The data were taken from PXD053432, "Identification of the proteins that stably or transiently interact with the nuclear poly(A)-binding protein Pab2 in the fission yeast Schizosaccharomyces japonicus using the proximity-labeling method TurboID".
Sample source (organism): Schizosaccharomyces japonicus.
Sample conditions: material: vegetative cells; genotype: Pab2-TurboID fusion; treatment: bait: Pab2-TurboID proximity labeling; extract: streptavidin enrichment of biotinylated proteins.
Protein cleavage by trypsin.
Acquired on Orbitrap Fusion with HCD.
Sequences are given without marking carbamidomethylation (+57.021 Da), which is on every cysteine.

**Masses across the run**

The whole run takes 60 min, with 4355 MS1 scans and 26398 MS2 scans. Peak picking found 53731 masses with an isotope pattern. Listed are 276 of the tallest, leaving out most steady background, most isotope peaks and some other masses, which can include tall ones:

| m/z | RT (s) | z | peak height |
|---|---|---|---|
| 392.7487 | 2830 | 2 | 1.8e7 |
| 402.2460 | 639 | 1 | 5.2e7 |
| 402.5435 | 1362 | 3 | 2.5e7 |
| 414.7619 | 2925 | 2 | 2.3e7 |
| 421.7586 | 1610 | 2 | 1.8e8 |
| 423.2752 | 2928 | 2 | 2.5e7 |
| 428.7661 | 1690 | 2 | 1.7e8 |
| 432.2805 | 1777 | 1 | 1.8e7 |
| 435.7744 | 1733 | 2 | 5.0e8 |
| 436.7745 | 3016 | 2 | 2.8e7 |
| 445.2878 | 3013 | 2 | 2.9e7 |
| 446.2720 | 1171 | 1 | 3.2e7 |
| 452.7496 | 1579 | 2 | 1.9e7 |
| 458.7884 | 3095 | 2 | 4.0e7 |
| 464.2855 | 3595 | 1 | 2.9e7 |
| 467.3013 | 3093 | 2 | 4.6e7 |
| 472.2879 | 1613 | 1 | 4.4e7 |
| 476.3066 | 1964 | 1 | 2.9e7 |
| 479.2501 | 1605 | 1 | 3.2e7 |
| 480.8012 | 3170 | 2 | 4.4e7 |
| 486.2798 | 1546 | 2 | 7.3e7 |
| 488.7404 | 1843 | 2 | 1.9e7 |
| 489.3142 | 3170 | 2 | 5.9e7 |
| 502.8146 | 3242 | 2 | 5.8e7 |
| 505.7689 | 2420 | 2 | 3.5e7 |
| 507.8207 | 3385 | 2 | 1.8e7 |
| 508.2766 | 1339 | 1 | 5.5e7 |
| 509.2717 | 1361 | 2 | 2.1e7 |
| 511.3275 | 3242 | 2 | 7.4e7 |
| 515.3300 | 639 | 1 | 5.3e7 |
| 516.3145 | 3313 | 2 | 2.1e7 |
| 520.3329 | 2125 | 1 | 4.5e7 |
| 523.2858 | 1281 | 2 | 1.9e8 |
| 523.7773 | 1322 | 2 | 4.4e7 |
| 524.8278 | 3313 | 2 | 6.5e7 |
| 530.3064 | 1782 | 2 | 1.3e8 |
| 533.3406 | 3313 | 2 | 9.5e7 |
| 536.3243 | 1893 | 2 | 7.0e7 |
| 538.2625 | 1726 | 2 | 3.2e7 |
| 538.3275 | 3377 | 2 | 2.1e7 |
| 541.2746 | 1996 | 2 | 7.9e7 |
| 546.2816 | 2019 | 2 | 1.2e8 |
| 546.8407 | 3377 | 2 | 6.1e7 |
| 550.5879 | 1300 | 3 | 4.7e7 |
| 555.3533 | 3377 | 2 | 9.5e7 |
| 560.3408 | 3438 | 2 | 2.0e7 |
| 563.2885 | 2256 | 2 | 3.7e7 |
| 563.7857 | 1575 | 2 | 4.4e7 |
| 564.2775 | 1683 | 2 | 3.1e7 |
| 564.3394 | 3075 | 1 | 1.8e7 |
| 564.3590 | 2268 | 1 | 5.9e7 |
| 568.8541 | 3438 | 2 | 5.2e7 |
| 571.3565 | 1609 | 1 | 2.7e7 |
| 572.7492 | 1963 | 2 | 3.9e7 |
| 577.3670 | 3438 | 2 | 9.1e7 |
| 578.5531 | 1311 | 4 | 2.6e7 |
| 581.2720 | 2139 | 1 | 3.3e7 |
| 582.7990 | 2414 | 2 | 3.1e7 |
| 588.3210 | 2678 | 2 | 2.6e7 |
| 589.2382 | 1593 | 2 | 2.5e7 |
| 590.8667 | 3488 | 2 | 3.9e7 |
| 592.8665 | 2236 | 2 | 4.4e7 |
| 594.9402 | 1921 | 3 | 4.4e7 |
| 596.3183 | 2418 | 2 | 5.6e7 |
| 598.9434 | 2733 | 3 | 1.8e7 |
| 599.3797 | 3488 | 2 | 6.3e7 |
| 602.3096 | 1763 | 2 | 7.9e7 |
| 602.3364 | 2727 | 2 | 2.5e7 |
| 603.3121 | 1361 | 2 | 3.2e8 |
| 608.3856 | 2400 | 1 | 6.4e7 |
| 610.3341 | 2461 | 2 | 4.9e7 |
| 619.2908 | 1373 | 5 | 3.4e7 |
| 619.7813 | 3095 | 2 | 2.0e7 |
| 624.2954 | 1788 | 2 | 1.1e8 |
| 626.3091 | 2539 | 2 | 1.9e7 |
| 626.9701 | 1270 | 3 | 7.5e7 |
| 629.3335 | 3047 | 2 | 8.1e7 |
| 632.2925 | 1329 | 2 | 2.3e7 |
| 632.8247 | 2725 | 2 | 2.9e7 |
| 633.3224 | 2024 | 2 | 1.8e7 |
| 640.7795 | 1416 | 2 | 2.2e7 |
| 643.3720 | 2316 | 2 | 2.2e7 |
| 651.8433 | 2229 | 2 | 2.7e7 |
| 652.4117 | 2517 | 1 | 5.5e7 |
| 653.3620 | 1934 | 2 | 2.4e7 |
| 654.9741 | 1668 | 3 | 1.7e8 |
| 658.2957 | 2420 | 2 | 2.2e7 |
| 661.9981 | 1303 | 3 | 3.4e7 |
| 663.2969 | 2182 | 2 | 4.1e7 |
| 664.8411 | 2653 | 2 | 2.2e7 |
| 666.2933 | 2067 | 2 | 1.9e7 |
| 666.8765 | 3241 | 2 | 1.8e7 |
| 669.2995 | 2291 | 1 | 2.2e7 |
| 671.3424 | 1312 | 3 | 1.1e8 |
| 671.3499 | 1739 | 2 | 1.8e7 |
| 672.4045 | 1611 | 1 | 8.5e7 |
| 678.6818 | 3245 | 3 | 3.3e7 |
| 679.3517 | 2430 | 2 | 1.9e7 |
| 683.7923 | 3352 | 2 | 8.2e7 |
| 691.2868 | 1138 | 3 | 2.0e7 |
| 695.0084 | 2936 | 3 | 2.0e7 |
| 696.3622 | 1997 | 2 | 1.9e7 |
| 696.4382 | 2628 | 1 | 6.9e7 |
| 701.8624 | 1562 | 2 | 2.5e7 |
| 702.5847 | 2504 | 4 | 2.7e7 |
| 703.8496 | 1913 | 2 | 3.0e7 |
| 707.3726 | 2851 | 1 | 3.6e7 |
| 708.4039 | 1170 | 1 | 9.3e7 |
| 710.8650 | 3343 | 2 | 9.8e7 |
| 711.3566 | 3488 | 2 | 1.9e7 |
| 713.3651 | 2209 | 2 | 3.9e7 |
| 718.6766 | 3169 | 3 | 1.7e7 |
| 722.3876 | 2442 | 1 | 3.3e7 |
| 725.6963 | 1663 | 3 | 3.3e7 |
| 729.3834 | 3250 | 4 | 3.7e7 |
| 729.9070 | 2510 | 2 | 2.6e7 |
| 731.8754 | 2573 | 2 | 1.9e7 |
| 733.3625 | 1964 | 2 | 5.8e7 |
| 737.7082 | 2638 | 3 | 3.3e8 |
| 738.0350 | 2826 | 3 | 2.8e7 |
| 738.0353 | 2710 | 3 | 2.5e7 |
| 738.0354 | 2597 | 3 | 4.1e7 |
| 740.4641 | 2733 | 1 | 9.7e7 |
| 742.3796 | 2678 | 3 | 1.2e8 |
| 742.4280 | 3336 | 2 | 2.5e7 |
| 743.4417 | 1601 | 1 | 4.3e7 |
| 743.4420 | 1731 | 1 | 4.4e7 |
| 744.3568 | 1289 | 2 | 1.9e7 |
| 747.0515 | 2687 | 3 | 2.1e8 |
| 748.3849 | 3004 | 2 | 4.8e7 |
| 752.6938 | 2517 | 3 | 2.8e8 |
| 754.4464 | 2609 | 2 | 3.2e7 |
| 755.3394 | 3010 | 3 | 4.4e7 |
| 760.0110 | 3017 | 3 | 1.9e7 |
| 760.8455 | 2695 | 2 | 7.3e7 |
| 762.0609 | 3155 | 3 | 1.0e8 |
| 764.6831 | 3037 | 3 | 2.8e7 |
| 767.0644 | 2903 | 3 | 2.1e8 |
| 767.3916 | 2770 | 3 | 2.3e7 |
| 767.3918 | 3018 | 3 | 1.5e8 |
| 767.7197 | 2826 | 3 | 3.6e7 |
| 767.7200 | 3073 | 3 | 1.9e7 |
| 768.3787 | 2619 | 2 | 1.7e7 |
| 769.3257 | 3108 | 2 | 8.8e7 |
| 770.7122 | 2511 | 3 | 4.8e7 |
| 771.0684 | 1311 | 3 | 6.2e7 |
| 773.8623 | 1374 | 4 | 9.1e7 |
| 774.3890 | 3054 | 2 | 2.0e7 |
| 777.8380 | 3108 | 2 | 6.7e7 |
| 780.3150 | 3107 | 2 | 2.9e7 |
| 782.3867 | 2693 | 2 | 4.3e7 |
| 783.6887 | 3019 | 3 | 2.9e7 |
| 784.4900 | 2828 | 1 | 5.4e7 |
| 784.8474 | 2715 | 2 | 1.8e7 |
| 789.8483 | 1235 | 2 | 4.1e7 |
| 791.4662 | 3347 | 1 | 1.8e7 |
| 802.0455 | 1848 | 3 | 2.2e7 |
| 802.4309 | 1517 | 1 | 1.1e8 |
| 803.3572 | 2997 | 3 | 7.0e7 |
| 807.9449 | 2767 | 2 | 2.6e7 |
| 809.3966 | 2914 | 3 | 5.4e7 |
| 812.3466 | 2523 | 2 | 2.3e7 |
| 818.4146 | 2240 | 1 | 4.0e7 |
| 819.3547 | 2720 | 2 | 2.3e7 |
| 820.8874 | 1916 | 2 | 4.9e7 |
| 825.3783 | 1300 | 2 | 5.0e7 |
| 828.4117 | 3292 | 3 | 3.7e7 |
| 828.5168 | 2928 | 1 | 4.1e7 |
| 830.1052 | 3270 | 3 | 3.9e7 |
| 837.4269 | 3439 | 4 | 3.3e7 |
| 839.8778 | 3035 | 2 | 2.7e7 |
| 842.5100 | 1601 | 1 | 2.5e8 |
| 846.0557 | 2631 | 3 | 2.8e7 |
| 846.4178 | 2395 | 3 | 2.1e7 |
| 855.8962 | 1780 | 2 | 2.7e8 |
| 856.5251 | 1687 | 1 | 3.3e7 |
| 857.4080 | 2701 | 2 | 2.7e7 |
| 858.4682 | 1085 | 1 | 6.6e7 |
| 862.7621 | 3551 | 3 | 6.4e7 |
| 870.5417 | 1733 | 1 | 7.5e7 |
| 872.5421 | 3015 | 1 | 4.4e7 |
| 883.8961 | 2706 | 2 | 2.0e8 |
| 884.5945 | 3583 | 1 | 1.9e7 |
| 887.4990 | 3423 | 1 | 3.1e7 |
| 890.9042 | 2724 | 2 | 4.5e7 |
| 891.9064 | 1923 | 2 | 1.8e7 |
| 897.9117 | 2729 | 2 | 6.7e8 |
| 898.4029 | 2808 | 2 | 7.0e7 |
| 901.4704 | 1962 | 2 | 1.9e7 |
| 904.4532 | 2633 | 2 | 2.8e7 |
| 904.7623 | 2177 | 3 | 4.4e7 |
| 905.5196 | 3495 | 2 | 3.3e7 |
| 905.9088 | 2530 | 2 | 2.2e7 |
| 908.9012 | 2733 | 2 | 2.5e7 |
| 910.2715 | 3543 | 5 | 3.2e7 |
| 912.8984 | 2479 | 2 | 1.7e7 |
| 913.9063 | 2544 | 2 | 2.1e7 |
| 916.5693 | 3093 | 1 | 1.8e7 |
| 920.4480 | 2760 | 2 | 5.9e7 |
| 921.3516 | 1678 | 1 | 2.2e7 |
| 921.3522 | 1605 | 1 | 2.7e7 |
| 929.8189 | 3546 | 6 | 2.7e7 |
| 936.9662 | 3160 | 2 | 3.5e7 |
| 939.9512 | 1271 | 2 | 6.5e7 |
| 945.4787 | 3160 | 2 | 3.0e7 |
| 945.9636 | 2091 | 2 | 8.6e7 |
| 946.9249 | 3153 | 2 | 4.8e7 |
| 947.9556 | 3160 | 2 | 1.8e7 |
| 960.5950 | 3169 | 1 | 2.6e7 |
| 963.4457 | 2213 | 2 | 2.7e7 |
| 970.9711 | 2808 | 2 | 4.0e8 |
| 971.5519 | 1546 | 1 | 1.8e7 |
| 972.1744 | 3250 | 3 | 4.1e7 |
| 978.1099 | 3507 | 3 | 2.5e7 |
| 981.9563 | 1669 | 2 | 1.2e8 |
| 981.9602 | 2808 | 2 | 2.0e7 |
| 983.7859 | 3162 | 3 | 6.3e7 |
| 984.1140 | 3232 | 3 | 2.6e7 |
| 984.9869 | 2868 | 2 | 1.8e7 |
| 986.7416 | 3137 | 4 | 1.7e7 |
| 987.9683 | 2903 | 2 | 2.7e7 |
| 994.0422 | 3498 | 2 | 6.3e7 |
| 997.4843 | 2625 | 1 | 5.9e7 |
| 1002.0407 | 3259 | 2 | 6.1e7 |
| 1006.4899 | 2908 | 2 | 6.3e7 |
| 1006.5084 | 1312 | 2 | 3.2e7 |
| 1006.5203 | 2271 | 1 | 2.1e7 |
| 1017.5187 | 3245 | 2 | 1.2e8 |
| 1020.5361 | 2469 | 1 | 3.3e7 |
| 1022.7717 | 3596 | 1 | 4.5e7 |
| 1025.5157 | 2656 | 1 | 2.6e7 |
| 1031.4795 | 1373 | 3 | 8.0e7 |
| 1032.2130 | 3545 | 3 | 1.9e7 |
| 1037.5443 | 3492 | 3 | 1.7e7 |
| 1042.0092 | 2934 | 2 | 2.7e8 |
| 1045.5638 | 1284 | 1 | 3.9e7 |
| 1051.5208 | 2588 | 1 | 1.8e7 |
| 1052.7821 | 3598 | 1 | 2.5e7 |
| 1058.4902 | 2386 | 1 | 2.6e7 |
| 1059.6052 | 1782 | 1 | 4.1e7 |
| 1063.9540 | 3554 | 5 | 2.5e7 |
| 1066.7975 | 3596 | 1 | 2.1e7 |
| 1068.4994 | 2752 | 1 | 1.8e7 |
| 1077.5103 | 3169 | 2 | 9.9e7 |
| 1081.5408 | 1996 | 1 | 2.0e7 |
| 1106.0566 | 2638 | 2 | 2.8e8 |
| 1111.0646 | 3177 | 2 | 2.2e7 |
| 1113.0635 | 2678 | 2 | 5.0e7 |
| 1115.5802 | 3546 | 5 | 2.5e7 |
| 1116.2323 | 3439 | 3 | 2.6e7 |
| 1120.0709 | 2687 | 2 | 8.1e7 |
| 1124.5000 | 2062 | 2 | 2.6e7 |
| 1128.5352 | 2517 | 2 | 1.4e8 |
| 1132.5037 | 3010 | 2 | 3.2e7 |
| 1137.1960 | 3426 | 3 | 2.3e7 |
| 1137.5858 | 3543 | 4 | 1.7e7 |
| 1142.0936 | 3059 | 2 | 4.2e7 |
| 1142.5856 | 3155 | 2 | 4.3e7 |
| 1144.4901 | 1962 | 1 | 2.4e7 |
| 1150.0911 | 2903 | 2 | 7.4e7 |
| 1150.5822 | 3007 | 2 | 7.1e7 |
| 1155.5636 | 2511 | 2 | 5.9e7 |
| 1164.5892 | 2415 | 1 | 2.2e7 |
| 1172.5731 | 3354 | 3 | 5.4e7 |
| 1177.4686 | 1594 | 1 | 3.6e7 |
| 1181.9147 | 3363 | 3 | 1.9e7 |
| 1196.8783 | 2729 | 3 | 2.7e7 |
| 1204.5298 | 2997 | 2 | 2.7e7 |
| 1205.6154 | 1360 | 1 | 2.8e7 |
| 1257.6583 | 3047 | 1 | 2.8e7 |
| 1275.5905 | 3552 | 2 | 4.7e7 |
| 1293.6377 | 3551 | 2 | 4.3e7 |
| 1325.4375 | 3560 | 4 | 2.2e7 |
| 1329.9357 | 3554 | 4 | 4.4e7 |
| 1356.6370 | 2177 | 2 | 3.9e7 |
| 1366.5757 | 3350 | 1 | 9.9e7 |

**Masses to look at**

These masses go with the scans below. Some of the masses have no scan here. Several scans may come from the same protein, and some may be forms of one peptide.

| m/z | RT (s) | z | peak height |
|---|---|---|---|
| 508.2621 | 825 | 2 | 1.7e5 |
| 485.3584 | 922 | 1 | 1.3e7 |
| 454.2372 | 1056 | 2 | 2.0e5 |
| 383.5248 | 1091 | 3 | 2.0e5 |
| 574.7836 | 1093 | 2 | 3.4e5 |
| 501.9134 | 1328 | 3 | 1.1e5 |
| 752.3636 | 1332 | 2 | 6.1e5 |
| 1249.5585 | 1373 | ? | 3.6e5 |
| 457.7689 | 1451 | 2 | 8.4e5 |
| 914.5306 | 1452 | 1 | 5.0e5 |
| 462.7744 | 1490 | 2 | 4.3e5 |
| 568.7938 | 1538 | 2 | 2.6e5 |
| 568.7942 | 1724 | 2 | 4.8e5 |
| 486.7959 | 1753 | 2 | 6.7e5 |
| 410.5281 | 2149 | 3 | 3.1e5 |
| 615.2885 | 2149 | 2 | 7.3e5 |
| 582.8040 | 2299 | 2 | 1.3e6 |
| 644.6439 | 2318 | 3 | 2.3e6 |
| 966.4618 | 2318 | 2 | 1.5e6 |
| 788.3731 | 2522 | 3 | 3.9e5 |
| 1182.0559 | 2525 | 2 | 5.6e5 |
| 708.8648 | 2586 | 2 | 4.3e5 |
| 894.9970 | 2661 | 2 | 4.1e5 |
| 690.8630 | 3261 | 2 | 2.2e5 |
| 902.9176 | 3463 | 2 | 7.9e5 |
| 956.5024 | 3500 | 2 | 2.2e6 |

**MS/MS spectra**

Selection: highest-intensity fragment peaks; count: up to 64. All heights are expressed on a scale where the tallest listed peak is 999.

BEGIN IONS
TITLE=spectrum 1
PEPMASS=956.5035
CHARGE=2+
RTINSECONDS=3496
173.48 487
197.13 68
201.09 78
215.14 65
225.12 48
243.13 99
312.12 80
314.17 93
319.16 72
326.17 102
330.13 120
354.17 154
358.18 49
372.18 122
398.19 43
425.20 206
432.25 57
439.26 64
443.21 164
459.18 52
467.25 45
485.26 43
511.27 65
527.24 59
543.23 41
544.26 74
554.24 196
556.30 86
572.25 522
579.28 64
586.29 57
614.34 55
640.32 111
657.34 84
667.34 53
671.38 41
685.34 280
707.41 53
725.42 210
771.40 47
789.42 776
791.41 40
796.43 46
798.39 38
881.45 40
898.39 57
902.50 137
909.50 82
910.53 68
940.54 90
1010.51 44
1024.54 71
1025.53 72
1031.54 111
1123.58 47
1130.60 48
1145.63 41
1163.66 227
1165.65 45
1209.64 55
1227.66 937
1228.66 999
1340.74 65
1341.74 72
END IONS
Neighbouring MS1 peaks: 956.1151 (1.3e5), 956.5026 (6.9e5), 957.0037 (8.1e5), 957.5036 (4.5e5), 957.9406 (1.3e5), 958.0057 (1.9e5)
Assignment: ELEAELPVEIPLM[Oxidation]IN[Deamidated]GK
Confidence in the match: 0.95
Explained peaks:
ion	m/z
int(PV)	197.13
int(EA)	201.09
a2	215.14
b2-H2O	225.12
b2	243.13
int(EAE-H2O)	312.12
int(LEA)	314.17
y3	319.16
int(PVE)	326.17
int(EAE)	330.13
b3-H2O	354.17
int(PLM[Oxidation])	358.18
b3	372.18
b4-H2O	425.20
y4	432.25
int(ELPV)	439.26
b4	443.21
a5	544.26
b5-H2O	554.24
b5	572.25
y5	579.28
y11 2+	614.34
a6	657.34
b6-H2O	667.34
b6	685.34
y7-CH4SO	725.42
y7	789.42
b8	881.45
y8	902.50
b9	1010.51
y9	1031.54
b10	1123.58
y10	1130.60
y11-CH4SO	1163.66
y11-H2O	1209.64
y11	1227.66
y11 isotope	1228.66
y12	1340.74
y12 isotope	1341.74

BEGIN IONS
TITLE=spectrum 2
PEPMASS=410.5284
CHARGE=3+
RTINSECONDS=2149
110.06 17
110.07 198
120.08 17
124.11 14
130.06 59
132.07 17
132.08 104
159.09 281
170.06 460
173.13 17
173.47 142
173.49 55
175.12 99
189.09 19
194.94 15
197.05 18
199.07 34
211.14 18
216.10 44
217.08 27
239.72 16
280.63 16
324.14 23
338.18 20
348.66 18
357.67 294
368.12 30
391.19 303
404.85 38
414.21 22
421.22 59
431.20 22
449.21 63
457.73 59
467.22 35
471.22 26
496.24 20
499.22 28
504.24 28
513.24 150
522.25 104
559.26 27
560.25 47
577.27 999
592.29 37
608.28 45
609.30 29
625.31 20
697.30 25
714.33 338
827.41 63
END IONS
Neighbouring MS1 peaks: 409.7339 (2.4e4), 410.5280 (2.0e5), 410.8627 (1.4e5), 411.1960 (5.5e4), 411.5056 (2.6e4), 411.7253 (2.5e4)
Assignment: WESLHWSER
Confidence in the match: 0.99
Explained peaks:
ion	m/z
imm(H)	110.07
imm(W)	159.09
y1	175.12
int(ES-CO)	189.09
int(ES-H2O)	199.07
int(ES)	217.08
y4-NH3 2+	280.63
int(HW)	324.14
int(SLH)	338.18
y5-H2O 2+	348.66
y5 2+	357.67
y3	391.19
precursor-NH3 3+	404.85
y6 2+	414.21
y7-NH3 2+	449.21
y7 2+	457.73
int(ESLH)	467.22
y8-H2O 2+	513.24
y8 2+	522.25
y4-H2O	559.26
y4-NH3	560.25
y4	577.27
y5-NH3	697.30
y5	714.33
y6	827.41

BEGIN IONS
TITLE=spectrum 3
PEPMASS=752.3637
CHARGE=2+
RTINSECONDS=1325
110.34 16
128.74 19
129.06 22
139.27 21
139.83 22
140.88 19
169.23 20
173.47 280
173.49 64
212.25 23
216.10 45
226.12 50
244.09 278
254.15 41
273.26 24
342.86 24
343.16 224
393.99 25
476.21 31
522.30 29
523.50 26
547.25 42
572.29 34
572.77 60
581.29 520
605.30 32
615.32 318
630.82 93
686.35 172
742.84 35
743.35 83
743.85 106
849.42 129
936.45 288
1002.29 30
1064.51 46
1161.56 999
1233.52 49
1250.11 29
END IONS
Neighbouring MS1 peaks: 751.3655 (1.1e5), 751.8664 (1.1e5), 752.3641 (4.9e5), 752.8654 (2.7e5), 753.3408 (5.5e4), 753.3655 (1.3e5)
Assignment: NEVPQSYAPGSAQR
Confidence in the match: 0.99
Explained peaks:
ion	m/z
a2	216.10
int(PQ)	226.12
b2	244.09
b3	343.16
int(PQSY)	476.21
int(PQSYA)	547.25
y11-H2O 2+	572.29
y11-NH3 2+	572.77
y11 2+	581.29
y6	615.32
y12 2+	630.82
y7	686.35
precursor-H2O 2+	743.35
precursor-NH3 2+	743.85
y8	849.42
y9	936.45
y10	1064.51
y11	1161.56

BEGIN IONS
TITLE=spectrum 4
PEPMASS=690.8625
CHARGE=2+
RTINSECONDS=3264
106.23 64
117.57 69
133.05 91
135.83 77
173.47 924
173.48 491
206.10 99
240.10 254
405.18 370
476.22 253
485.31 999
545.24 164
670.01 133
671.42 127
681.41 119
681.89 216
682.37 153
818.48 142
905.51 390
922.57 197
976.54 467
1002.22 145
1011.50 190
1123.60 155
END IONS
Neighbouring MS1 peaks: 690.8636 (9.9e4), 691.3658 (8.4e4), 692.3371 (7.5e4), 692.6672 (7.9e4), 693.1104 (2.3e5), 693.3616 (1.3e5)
Assignment: [Acetyl]-SQFASFSVPQIK
Confidence in the match: 0.99
Explained peaks:
ion	m/z
b2-H2O	240.10
b3	405.18
b4	476.22
y4	485.31
b5-H2O	545.24
y6	671.42
y7	818.48
y8	905.51
y9	976.54
y10	1123.60

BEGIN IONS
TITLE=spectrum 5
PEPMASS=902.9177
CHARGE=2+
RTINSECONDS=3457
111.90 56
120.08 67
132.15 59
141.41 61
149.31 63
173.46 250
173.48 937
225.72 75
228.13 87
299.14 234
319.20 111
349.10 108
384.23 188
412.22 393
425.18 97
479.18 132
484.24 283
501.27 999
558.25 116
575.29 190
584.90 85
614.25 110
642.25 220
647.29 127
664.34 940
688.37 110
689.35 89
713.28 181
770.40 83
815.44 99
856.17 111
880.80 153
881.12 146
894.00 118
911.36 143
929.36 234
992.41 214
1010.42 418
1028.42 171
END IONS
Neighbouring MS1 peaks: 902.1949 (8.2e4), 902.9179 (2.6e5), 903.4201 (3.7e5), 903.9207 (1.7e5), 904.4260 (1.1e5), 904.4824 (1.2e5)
Assignment: DTFDYADTVIYPSNLA
Confidence in the match: 0.90
Explained peaks:
ion	m/z
imm(F)	120.08
int(NL)	228.13
int(PSN)	299.14
int(PSNL)	412.22
b4	479.18
y5-NH3	484.24
y5	501.27
b5	642.25
y6-NH3	647.29
y6	664.34
b6	713.28
b8-H2O	911.36
b8	929.36
b9-H2O	1010.42
b9	1028.42

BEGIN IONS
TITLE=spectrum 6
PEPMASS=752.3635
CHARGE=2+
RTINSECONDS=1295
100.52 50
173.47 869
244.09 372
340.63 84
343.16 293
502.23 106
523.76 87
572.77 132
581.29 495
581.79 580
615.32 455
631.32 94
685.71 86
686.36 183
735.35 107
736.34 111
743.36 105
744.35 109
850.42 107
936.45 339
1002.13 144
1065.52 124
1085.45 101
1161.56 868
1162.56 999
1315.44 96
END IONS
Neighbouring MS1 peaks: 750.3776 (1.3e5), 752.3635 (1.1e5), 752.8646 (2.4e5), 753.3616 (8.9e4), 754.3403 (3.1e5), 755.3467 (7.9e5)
The same precursor as scan 3. Shared peaks include that scan's b2, b3, y6, y7, y9, y11 and y11 2+.
Assignment: NEVPQSYAPGSAQR
Confidence in the match: 0.90
Explained peaks:
ion	m/z
b2	244.09
b3	343.16
y10-H2O 2+	523.76
y11-NH3 2+	572.77
y11 2+	581.29
y11 2+ isotope	581.79
y6	615.32
y7	686.36
precursor-H2O 2+	743.36
y9	936.45
y11	1161.56
y11 isotope	1162.56

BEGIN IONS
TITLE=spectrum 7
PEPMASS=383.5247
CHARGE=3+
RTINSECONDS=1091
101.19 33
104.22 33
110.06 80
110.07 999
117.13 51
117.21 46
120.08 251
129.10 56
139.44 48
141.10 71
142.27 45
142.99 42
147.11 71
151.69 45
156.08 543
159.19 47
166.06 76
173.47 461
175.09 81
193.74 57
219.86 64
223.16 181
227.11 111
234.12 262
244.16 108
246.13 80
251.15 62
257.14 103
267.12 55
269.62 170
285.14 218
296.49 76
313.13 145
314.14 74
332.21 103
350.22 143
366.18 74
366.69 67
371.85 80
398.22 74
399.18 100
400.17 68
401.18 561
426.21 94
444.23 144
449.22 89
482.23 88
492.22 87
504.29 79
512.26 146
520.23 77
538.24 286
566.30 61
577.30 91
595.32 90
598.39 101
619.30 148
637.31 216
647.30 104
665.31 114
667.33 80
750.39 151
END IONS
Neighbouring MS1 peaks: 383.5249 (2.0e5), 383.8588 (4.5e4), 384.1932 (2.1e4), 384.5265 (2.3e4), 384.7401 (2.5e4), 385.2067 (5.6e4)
Assignment: NFHLVHSSAH
Confidence in the match: 0.99
Explained peaks:
ion	m/z
imm(H)	110.07
imm(F)	120.08
y1	156.08
int(HL-CO)	223.16
y2	227.11
a2	234.12
int(HL)	251.15
int(FH-CO)	257.14
y5 2+	269.62
int(FH)	285.14
y8 3+	296.49
y3	314.14
int(HLV)	350.22
y7-H2O 2+	366.69
int(FHL)	398.22
b3	399.18
y4	401.18
y8 2+	444.23
b4	512.26
y5-H2O	520.23
y5	538.24
y6-H2O	619.30
y6	637.31
y7	750.39

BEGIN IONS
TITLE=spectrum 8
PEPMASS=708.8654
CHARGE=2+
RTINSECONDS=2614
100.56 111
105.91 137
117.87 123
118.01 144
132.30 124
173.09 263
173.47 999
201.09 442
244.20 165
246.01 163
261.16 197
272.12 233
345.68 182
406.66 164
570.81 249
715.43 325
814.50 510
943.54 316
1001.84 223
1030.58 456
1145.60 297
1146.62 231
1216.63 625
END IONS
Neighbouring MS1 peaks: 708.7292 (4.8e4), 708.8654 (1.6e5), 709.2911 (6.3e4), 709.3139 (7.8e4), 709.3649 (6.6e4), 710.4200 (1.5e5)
Assignment: AEADSEVEILVGGK
Confidence in the match: 0.99
Explained peaks:
ion	m/z
a2	173.09
b2	201.09
y3	261.16
b3	272.12
y7	715.43
y8	814.50
y9	943.54
y10	1030.58
y11	1145.60
y12	1216.63

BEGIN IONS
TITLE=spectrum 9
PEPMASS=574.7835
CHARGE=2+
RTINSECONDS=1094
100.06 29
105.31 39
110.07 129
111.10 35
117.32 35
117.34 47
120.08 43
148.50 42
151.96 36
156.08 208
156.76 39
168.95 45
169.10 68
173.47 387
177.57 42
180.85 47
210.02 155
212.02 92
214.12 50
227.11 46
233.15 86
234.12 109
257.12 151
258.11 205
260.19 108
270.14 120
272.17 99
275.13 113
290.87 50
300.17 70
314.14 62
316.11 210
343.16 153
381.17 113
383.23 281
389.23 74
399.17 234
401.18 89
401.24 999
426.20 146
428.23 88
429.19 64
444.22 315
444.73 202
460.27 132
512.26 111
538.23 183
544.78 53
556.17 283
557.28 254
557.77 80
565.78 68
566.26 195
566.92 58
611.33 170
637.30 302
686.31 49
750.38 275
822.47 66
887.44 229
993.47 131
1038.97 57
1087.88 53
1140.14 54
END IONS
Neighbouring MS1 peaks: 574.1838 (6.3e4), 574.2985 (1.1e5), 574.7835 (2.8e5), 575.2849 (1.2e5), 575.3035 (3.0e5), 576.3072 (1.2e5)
Same neutral mass as scan 7, in a different charge state and at about the same time. Shared peaks include that scan's b4, y1, y2, y3, y5, y6, y7 and y8 2+.
Assignment: NFHLVHSSAH
Confidence in the match: 0.99
Explained peaks:
ion	m/z
imm(H)	110.07
imm(F)	120.08
y1	156.08
y2	227.11
a2	234.12
y3	314.14
b3-H2O	381.17
b3	399.17
y8 2+	444.22
b4	512.26
y5	538.23
precursor-NH3 2+	566.26
b5	611.33
y6	637.30
y7	750.38
y8	887.44
b9	993.47

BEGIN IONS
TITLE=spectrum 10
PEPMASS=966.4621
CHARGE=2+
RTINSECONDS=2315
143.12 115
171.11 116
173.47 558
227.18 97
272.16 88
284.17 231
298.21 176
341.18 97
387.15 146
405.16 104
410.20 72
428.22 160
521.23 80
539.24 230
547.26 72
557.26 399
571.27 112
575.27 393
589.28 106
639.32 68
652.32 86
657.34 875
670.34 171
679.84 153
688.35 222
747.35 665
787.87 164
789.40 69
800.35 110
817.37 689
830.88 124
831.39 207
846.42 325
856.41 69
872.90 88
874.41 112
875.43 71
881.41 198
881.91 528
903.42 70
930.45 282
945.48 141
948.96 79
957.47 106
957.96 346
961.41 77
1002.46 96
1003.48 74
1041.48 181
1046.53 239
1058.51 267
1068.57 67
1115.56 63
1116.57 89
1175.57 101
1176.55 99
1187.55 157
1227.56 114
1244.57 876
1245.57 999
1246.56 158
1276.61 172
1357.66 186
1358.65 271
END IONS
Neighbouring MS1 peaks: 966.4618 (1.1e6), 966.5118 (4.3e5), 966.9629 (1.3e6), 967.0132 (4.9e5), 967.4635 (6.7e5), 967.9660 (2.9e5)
Assignment: AVTSSEIGEQICPFEHK
Confidence in the match: 0.99
Explained peaks:
ion	m/z
a2	143.12
b2	171.11
b3	272.16
y2	284.17
b4-H2O	341.18
int(TSSE)	405.16
b5-H2O	428.22
b6-H2O	557.26
b6	575.27
y5-H2O	639.32
y5	657.34
b7-H2O	670.34
b7	688.35
y6-NH3	800.35
y6	817.37
y14 2+	830.88
y14 2+ isotope	831.39
a9	846.42
b9-H2O	856.41
y15-NH3 2+	872.90
b9	874.41
y15 2+	881.41
y7	930.45
y8-NH3	1041.48
y8	1058.51
b11	1115.56
y9	1187.55
y10	1244.57
y10 isotope	1245.57
y11	1357.66
y11 isotope	1358.65

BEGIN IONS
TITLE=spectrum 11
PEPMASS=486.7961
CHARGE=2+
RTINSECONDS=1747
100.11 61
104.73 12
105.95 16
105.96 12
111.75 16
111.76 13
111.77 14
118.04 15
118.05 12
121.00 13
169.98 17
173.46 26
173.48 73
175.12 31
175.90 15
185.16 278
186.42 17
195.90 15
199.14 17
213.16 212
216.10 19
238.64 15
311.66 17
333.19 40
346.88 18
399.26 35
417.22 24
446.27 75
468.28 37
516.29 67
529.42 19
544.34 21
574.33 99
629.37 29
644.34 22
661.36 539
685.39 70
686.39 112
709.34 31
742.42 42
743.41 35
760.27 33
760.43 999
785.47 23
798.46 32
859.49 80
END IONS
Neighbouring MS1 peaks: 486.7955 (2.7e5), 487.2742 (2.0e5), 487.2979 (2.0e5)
Assignment: LVVSQLSAR
Confidence in the match: 0.99
Explained peaks:
ion	m/z
y1	175.12
a2	185.16
int(VV)	199.14
b2	213.16
int(SQ)	216.10
y3	333.19
b4	399.26
y4	446.27
y5	574.33
y6-NH3	644.34
y6	661.36
y7-H2O	742.42
y7	760.43
y8	859.49
Probable co-eluting peptide: GMVGIVAGGGR, charge 2, m/z 487.27; its peaks: y5 417.22, y6 516.29, y7 629.37, y8 686.39, y9 785.47

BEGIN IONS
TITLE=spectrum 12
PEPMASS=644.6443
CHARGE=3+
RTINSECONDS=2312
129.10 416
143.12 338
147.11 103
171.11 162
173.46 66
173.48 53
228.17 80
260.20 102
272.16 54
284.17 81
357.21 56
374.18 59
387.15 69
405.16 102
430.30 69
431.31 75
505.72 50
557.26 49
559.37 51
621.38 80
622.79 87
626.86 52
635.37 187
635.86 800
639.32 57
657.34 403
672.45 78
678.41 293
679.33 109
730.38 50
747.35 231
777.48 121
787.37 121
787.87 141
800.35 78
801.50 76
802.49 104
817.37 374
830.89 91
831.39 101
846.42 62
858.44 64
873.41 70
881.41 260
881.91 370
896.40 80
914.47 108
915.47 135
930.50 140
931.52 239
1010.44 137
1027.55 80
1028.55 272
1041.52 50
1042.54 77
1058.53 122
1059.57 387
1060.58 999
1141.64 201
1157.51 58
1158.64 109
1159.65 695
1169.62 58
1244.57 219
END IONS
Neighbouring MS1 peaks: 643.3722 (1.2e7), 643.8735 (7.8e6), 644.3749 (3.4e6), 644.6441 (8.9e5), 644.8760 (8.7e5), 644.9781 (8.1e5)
The same neutral mass as scan 10, at another charge and at about the same time. Shared peaks include that scan's b2, b3, y2, y5, y6, y10, y14 2+ and y15 2+.
Assignment: AVTSSEIGEQICPFEHK
Confidence in the match: 0.99
Explained peaks:
ion	m/z
y1-H2O	129.10
a2	143.12
y1	147.11
b2	171.11
b3	272.16
y2	284.17
int(CPF)	405.16
b6-H2O	557.26
y10 2+	622.79
y5-H2O	639.32
y5	657.34
y11 2+	679.33
y13 2+	787.37
y13 2+ isotope	787.87
y6	817.37
y14 2+	830.89
y14 2+ isotope	831.39
y15 2+	881.41
y15 2+ isotope	881.91
y10	1244.57

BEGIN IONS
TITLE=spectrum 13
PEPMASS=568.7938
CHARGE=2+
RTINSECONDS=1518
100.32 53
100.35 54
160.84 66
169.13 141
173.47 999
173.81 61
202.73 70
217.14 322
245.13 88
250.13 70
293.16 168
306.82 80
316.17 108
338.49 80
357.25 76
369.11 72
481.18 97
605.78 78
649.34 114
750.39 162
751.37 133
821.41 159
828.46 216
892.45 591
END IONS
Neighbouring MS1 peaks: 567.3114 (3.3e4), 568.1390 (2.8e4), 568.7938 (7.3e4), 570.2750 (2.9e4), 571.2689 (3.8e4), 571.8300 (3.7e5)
Assignment: LMAATM[Oxidation]LGQGK
Confidence in the match: 0.90
Explained peaks:
ion	m/z
a2	217.14
b2	245.13
b3	316.17
y6	649.34
y7	750.39
y8	821.41
y9-CH4SO	828.46
y9	892.45

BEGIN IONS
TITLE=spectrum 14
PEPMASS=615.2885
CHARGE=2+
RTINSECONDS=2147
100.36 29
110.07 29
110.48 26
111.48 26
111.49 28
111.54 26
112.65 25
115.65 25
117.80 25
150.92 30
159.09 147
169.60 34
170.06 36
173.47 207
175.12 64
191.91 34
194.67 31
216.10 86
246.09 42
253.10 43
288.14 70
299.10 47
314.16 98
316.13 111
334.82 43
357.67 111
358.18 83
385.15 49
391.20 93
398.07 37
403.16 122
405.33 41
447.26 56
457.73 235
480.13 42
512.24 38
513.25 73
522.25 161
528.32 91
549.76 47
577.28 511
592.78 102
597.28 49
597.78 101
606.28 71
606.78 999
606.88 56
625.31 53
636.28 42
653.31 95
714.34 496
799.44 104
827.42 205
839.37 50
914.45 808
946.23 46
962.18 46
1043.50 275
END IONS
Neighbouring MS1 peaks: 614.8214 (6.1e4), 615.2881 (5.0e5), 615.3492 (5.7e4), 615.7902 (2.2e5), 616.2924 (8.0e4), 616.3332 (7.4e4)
Same neutral mass as scan 2, in a different charge state and at about the same time. Recurring here: scan 2's y1, y3, y4, y5, y5 2+, y6, y7 2+ and y8 2+.
Assignment: WESLHWSER
Confidence in the match: 0.99
Explained peaks:
ion	m/z
imm(H)	110.07
imm(W)	159.09
y1	175.12
a2	288.14
b2	316.13
y5 2+	357.67
b3-H2O	385.15
y3	391.20
b3	403.16
y7 2+	457.73
y8-H2O 2+	513.25
y8 2+	522.25
y4	577.28
precursor-NH3 2+	606.78
a5	625.31
b5	653.31
y5	714.34
y6	827.42
y7	914.45
y8	1043.50

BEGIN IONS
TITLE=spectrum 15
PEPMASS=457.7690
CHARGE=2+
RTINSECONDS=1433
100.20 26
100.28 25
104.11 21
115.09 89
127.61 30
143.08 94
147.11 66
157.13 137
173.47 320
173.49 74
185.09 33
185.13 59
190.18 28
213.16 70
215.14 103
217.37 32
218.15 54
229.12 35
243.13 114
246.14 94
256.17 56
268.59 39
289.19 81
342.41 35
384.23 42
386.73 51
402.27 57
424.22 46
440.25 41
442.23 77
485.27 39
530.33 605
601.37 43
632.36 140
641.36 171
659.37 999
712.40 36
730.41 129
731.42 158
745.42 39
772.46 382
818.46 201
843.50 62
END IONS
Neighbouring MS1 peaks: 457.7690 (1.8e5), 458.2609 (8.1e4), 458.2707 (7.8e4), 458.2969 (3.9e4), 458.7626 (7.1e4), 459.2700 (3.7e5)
Assignment: AAIEGALAAK
Confidence in the match: 0.99
Explained peaks:
ion	m/z
a2	115.09
b2	143.08
y1	147.11
int(AI-CO)	157.13
int(AI)	185.13
int(IE-CO)	215.14
y2	218.15
int(IE)	243.13
b3	256.17
y3	289.19
y8 2+	386.73
y4	402.27
b5-H2O	424.22
b5	442.23
y6	530.33
y7-H2O	641.36
y7	659.37
y8	772.46

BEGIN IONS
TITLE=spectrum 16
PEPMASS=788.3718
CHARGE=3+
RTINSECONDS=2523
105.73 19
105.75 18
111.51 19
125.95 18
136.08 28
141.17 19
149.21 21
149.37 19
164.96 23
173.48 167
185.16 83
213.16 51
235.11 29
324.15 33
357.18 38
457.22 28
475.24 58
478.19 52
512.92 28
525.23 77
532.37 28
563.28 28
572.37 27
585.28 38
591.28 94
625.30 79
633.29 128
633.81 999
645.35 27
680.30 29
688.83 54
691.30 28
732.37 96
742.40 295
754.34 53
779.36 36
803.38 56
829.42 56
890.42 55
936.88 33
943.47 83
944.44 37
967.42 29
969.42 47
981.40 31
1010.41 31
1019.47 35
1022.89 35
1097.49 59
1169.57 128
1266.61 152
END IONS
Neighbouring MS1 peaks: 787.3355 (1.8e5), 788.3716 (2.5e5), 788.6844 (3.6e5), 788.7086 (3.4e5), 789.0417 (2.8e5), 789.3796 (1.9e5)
Assignment: YANELYSQQPPENSPGIWNR
Confidence in the match: 0.99
Explained peaks:
ion	m/z
imm(Y)	136.08
b2	235.11
int(PPE)	324.15
int(NEL)	357.18
y3	475.24
b4	478.19
int(PPENS)	525.23
a5	563.28
y10 2+	585.28
b5	591.28
y11-NH3 2+	625.30
y11 2+	633.81
y5	645.35
y12-H2O 2+	688.83
y6	742.40
b6	754.34
y7	829.42
y8	943.47
b8	969.42
b9	1097.49
y10	1169.57
y11	1266.61

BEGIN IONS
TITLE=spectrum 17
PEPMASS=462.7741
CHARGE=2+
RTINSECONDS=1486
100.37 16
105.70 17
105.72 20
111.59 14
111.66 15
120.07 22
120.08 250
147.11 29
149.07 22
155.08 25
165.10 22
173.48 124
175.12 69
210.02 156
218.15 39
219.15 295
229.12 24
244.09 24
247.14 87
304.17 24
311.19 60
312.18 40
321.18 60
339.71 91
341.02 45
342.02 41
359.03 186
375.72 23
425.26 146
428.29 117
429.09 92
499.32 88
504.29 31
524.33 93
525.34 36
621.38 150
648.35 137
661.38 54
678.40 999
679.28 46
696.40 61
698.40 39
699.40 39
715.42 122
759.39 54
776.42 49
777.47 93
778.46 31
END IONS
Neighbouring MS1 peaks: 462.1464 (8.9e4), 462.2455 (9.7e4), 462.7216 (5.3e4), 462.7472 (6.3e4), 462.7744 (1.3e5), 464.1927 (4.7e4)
Assignment: FVGPVIHR
Confidence in the match: 0.99
Explained peaks:
ion	m/z
imm(F)	120.08
int(GP)	155.08
y1	175.12
a2	219.15
b2	247.14
b3	304.17
y5 2+	311.19
y2	312.18
y6 2+	339.71
b7 2+	375.72
y3	425.26
y4	524.33
y5	621.38
y6-NH3	661.38
y6	678.40
y7	777.47

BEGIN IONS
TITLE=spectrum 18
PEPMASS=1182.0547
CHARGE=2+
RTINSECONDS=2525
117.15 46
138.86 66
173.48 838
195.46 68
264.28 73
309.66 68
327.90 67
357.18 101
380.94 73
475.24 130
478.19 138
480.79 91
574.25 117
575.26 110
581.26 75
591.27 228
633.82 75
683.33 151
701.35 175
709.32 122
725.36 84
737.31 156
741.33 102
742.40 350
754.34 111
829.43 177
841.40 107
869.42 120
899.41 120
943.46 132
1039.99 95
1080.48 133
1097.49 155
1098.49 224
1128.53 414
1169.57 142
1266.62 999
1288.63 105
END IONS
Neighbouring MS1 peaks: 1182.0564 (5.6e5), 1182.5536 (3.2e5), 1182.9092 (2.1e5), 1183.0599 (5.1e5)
The same neutral mass as scan 16, in a different charge state and at about the same time. The peaks in common include that scan's b6, b9, y3, y6, y7, y10, y11 and y11 2+.
Assignment: YANELYSQQPPENSPGIWNR
Confidence in the match: 0.90
Explained peaks:
ion	m/z
int(NEL)	357.18
y3	475.24
b4	478.19
b5-NH3	574.25
b5	591.27
y11 2+	633.82
b6-NH3	737.31
y6	742.40
b6	754.34
y7	829.43
b9	1097.49
y10	1169.57
y11	1266.62

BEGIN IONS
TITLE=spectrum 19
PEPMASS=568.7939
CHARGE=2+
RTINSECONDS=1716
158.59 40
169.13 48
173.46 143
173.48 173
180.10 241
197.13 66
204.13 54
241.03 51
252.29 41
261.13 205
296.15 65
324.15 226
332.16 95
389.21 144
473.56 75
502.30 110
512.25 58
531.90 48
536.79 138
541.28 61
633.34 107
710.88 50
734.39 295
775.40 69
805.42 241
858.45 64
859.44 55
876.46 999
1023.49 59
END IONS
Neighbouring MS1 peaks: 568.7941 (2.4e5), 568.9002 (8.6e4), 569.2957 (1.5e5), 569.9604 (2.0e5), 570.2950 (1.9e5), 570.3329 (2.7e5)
Assignment: LM[Oxidation]AATMLGQGK
Confidence in the match: 0.99
Explained peaks:
ion	m/z
b2-CH4SO	197.13
y2	204.13
b2	261.13
b3	332.16
y4	389.21
y5	502.30
y10 2+	512.25
precursor-CH4SO 2+	536.79
y6	633.34
y7	734.39
y8	805.42
y9-H2O	858.45
y9-NH3	859.44
y9	876.46
y10	1023.49

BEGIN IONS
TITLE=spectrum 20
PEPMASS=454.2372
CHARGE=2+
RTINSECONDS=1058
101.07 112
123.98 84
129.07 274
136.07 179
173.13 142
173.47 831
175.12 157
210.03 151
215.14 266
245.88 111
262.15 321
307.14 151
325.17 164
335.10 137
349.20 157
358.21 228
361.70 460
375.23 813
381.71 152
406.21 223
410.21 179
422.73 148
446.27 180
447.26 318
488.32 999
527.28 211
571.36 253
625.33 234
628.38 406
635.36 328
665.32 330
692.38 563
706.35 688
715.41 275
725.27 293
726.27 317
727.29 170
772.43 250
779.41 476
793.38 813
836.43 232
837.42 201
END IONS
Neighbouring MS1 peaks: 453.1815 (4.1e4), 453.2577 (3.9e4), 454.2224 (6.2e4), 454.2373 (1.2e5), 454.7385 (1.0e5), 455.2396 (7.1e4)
Assignment: AGSGM[Oxidation]ILSR
Confidence in the match: 0.99
Explained peaks:
ion	m/z
a2	101.07
b2	129.07
y1	175.12
y2	262.15
y3-NH3	358.21
y3	375.23
y4	488.32
y5-CH4SO	571.36
y6-CH4SO	628.38
y5	635.36
y6	692.38
y7-CH4SO	715.41
y8-CH4SO	772.43
y7	779.41
y8	836.43

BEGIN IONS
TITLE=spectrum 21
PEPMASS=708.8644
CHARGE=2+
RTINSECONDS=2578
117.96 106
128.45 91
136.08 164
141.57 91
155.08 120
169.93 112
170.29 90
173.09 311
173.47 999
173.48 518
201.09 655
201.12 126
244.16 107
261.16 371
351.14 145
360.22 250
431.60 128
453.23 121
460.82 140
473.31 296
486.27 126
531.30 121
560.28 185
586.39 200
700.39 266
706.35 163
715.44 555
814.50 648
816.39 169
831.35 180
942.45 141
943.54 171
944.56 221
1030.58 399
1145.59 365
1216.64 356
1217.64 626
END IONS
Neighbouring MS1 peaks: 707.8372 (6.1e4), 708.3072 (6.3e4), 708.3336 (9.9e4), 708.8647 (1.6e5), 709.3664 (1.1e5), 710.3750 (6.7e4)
The same precursor as scan 8. Shared peaks include that scan's b2, y3, y7, y8, y9, y10, y11 and y12.
Assignment: AEADSEVEILVGGK
Confidence in the match: 0.99
Explained peaks:
ion	m/z
a2	173.09
b2	201.09
y3	261.16
y4	360.22
y5	473.31
y6	586.39
y7	715.44
y8	814.50
b8	831.35
y9	943.54
y10	1030.58
y11	1145.59
y12	1216.64

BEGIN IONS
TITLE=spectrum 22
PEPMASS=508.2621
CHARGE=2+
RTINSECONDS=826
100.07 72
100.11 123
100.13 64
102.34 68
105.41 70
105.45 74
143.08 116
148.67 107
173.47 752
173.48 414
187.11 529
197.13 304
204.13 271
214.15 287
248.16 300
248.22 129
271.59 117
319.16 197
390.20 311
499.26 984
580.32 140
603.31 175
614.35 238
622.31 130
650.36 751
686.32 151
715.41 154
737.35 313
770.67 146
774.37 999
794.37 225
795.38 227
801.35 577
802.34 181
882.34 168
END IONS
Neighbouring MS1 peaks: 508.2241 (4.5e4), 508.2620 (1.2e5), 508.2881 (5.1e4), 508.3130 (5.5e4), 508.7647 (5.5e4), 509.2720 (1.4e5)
Assignment: QIGNNVADGK
Confidence in the match: 0.99
Explained peaks:
ion	m/z
y2-NH3	187.11
y2	204.13
a2	214.15
y3	319.16
y4	390.20
precursor-H2O 2+	499.26
y6	603.31
y8	774.37
b8-H2O	794.37
b8-H2O isotope	795.38

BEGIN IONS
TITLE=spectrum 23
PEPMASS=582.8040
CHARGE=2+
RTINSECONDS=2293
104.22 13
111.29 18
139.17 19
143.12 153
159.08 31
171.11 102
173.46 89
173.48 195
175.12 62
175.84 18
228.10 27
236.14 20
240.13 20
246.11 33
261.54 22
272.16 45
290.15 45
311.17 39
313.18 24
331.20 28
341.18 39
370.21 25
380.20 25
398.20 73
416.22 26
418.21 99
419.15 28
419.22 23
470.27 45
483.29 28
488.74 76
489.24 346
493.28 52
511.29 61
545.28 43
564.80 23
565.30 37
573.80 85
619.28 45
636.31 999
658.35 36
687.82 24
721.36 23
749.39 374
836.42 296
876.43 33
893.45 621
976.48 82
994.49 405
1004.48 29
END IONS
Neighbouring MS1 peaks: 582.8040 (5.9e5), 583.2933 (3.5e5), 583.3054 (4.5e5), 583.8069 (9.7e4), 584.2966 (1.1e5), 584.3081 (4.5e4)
Assignment: GLTGSIFAQDR
Confidence in the match: 0.99
Explained peaks:
ion	m/z
a2	143.12
int(TG)	159.08
b2	171.11
y1	175.12
int(TGS-H2O)	228.10
int(TGS)	246.11
b3	272.16
y2	290.15
b4-H2O	311.17
b5-H2O	398.20
b5	416.22
y3	418.21
y9-H2O 2+	488.74
y4	489.24
b6-H2O	511.29
precursor-H2O 2+	573.80
y5-NH3	619.28
y5	636.31
y6	749.39
y7	836.42
y8	893.45
y9-H2O	976.48
y9	994.49

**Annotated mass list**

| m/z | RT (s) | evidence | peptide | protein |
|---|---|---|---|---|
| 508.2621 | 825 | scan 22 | QIGNNVADGK | put2 |
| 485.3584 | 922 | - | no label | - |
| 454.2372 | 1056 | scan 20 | AGSGM[Oxidation]ILSR | put2 |
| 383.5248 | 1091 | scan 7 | NFHLVHSSAH | put2 |
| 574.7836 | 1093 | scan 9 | NFHLVHSSAH | put2 |
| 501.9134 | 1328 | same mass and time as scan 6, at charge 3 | NEVPQSYAPGSAQR | put2 |
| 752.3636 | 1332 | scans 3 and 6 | NEVPQSYAPGSAQR | put2 |
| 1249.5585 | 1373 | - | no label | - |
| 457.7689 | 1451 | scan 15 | AAIEGALAAK | put2 |
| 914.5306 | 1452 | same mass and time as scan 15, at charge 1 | AAIEGALAAK | put2 |
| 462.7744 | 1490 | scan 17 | FVGPVIHR | put2 |
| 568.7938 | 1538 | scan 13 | LMAATM[Oxidation]LGQGK | put2 |
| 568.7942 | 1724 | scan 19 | LM[Oxidation]AATMLGQGK | put2 |
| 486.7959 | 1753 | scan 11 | LVVSQLSAR | put2 |
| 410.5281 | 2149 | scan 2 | WESLHWSER | put2 |
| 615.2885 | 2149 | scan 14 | WESLHWSER | put2 |
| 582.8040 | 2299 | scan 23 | GLTGSIFAQDR | put2 |
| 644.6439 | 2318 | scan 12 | AVTSSEIGEQICPFEHK | put2 |
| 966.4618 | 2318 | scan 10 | AVTSSEIGEQICPFEHK | put2 |
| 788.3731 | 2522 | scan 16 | YANELYSQQPPENSPGIWNR | put2 |
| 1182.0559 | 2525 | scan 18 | YANELYSQQPPENSPGIWNR | put2 |
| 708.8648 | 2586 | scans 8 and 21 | AEADSEVEILVGGK | put2 |
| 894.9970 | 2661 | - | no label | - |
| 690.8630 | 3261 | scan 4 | [Acetyl]-SQFASFSVPQIK | put2 |
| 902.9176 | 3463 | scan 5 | DTFDYADTVIYPSNLA | put2 |
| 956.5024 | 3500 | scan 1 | ELEAELPVEIPLM[Oxidation]IN[Deamidated]GK | put2 |

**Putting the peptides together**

- Scans 1, 2, 3, 4, 5, 6, 7, 8, 9, 10, 11, 12, 13, 14, 15, 16, 17, 18, 19, 20, 21, 22 and 23: 16 peptides of Multifunctional fusion protein (put2, B6K1X2). These scans cover residues 2-27, 36-69, 85-94, 97-105, 124-134, 157-176, 279-288, 303-312, 372-379, 392-405, 462-481, 517-525 and 534-549 of its 549 residues.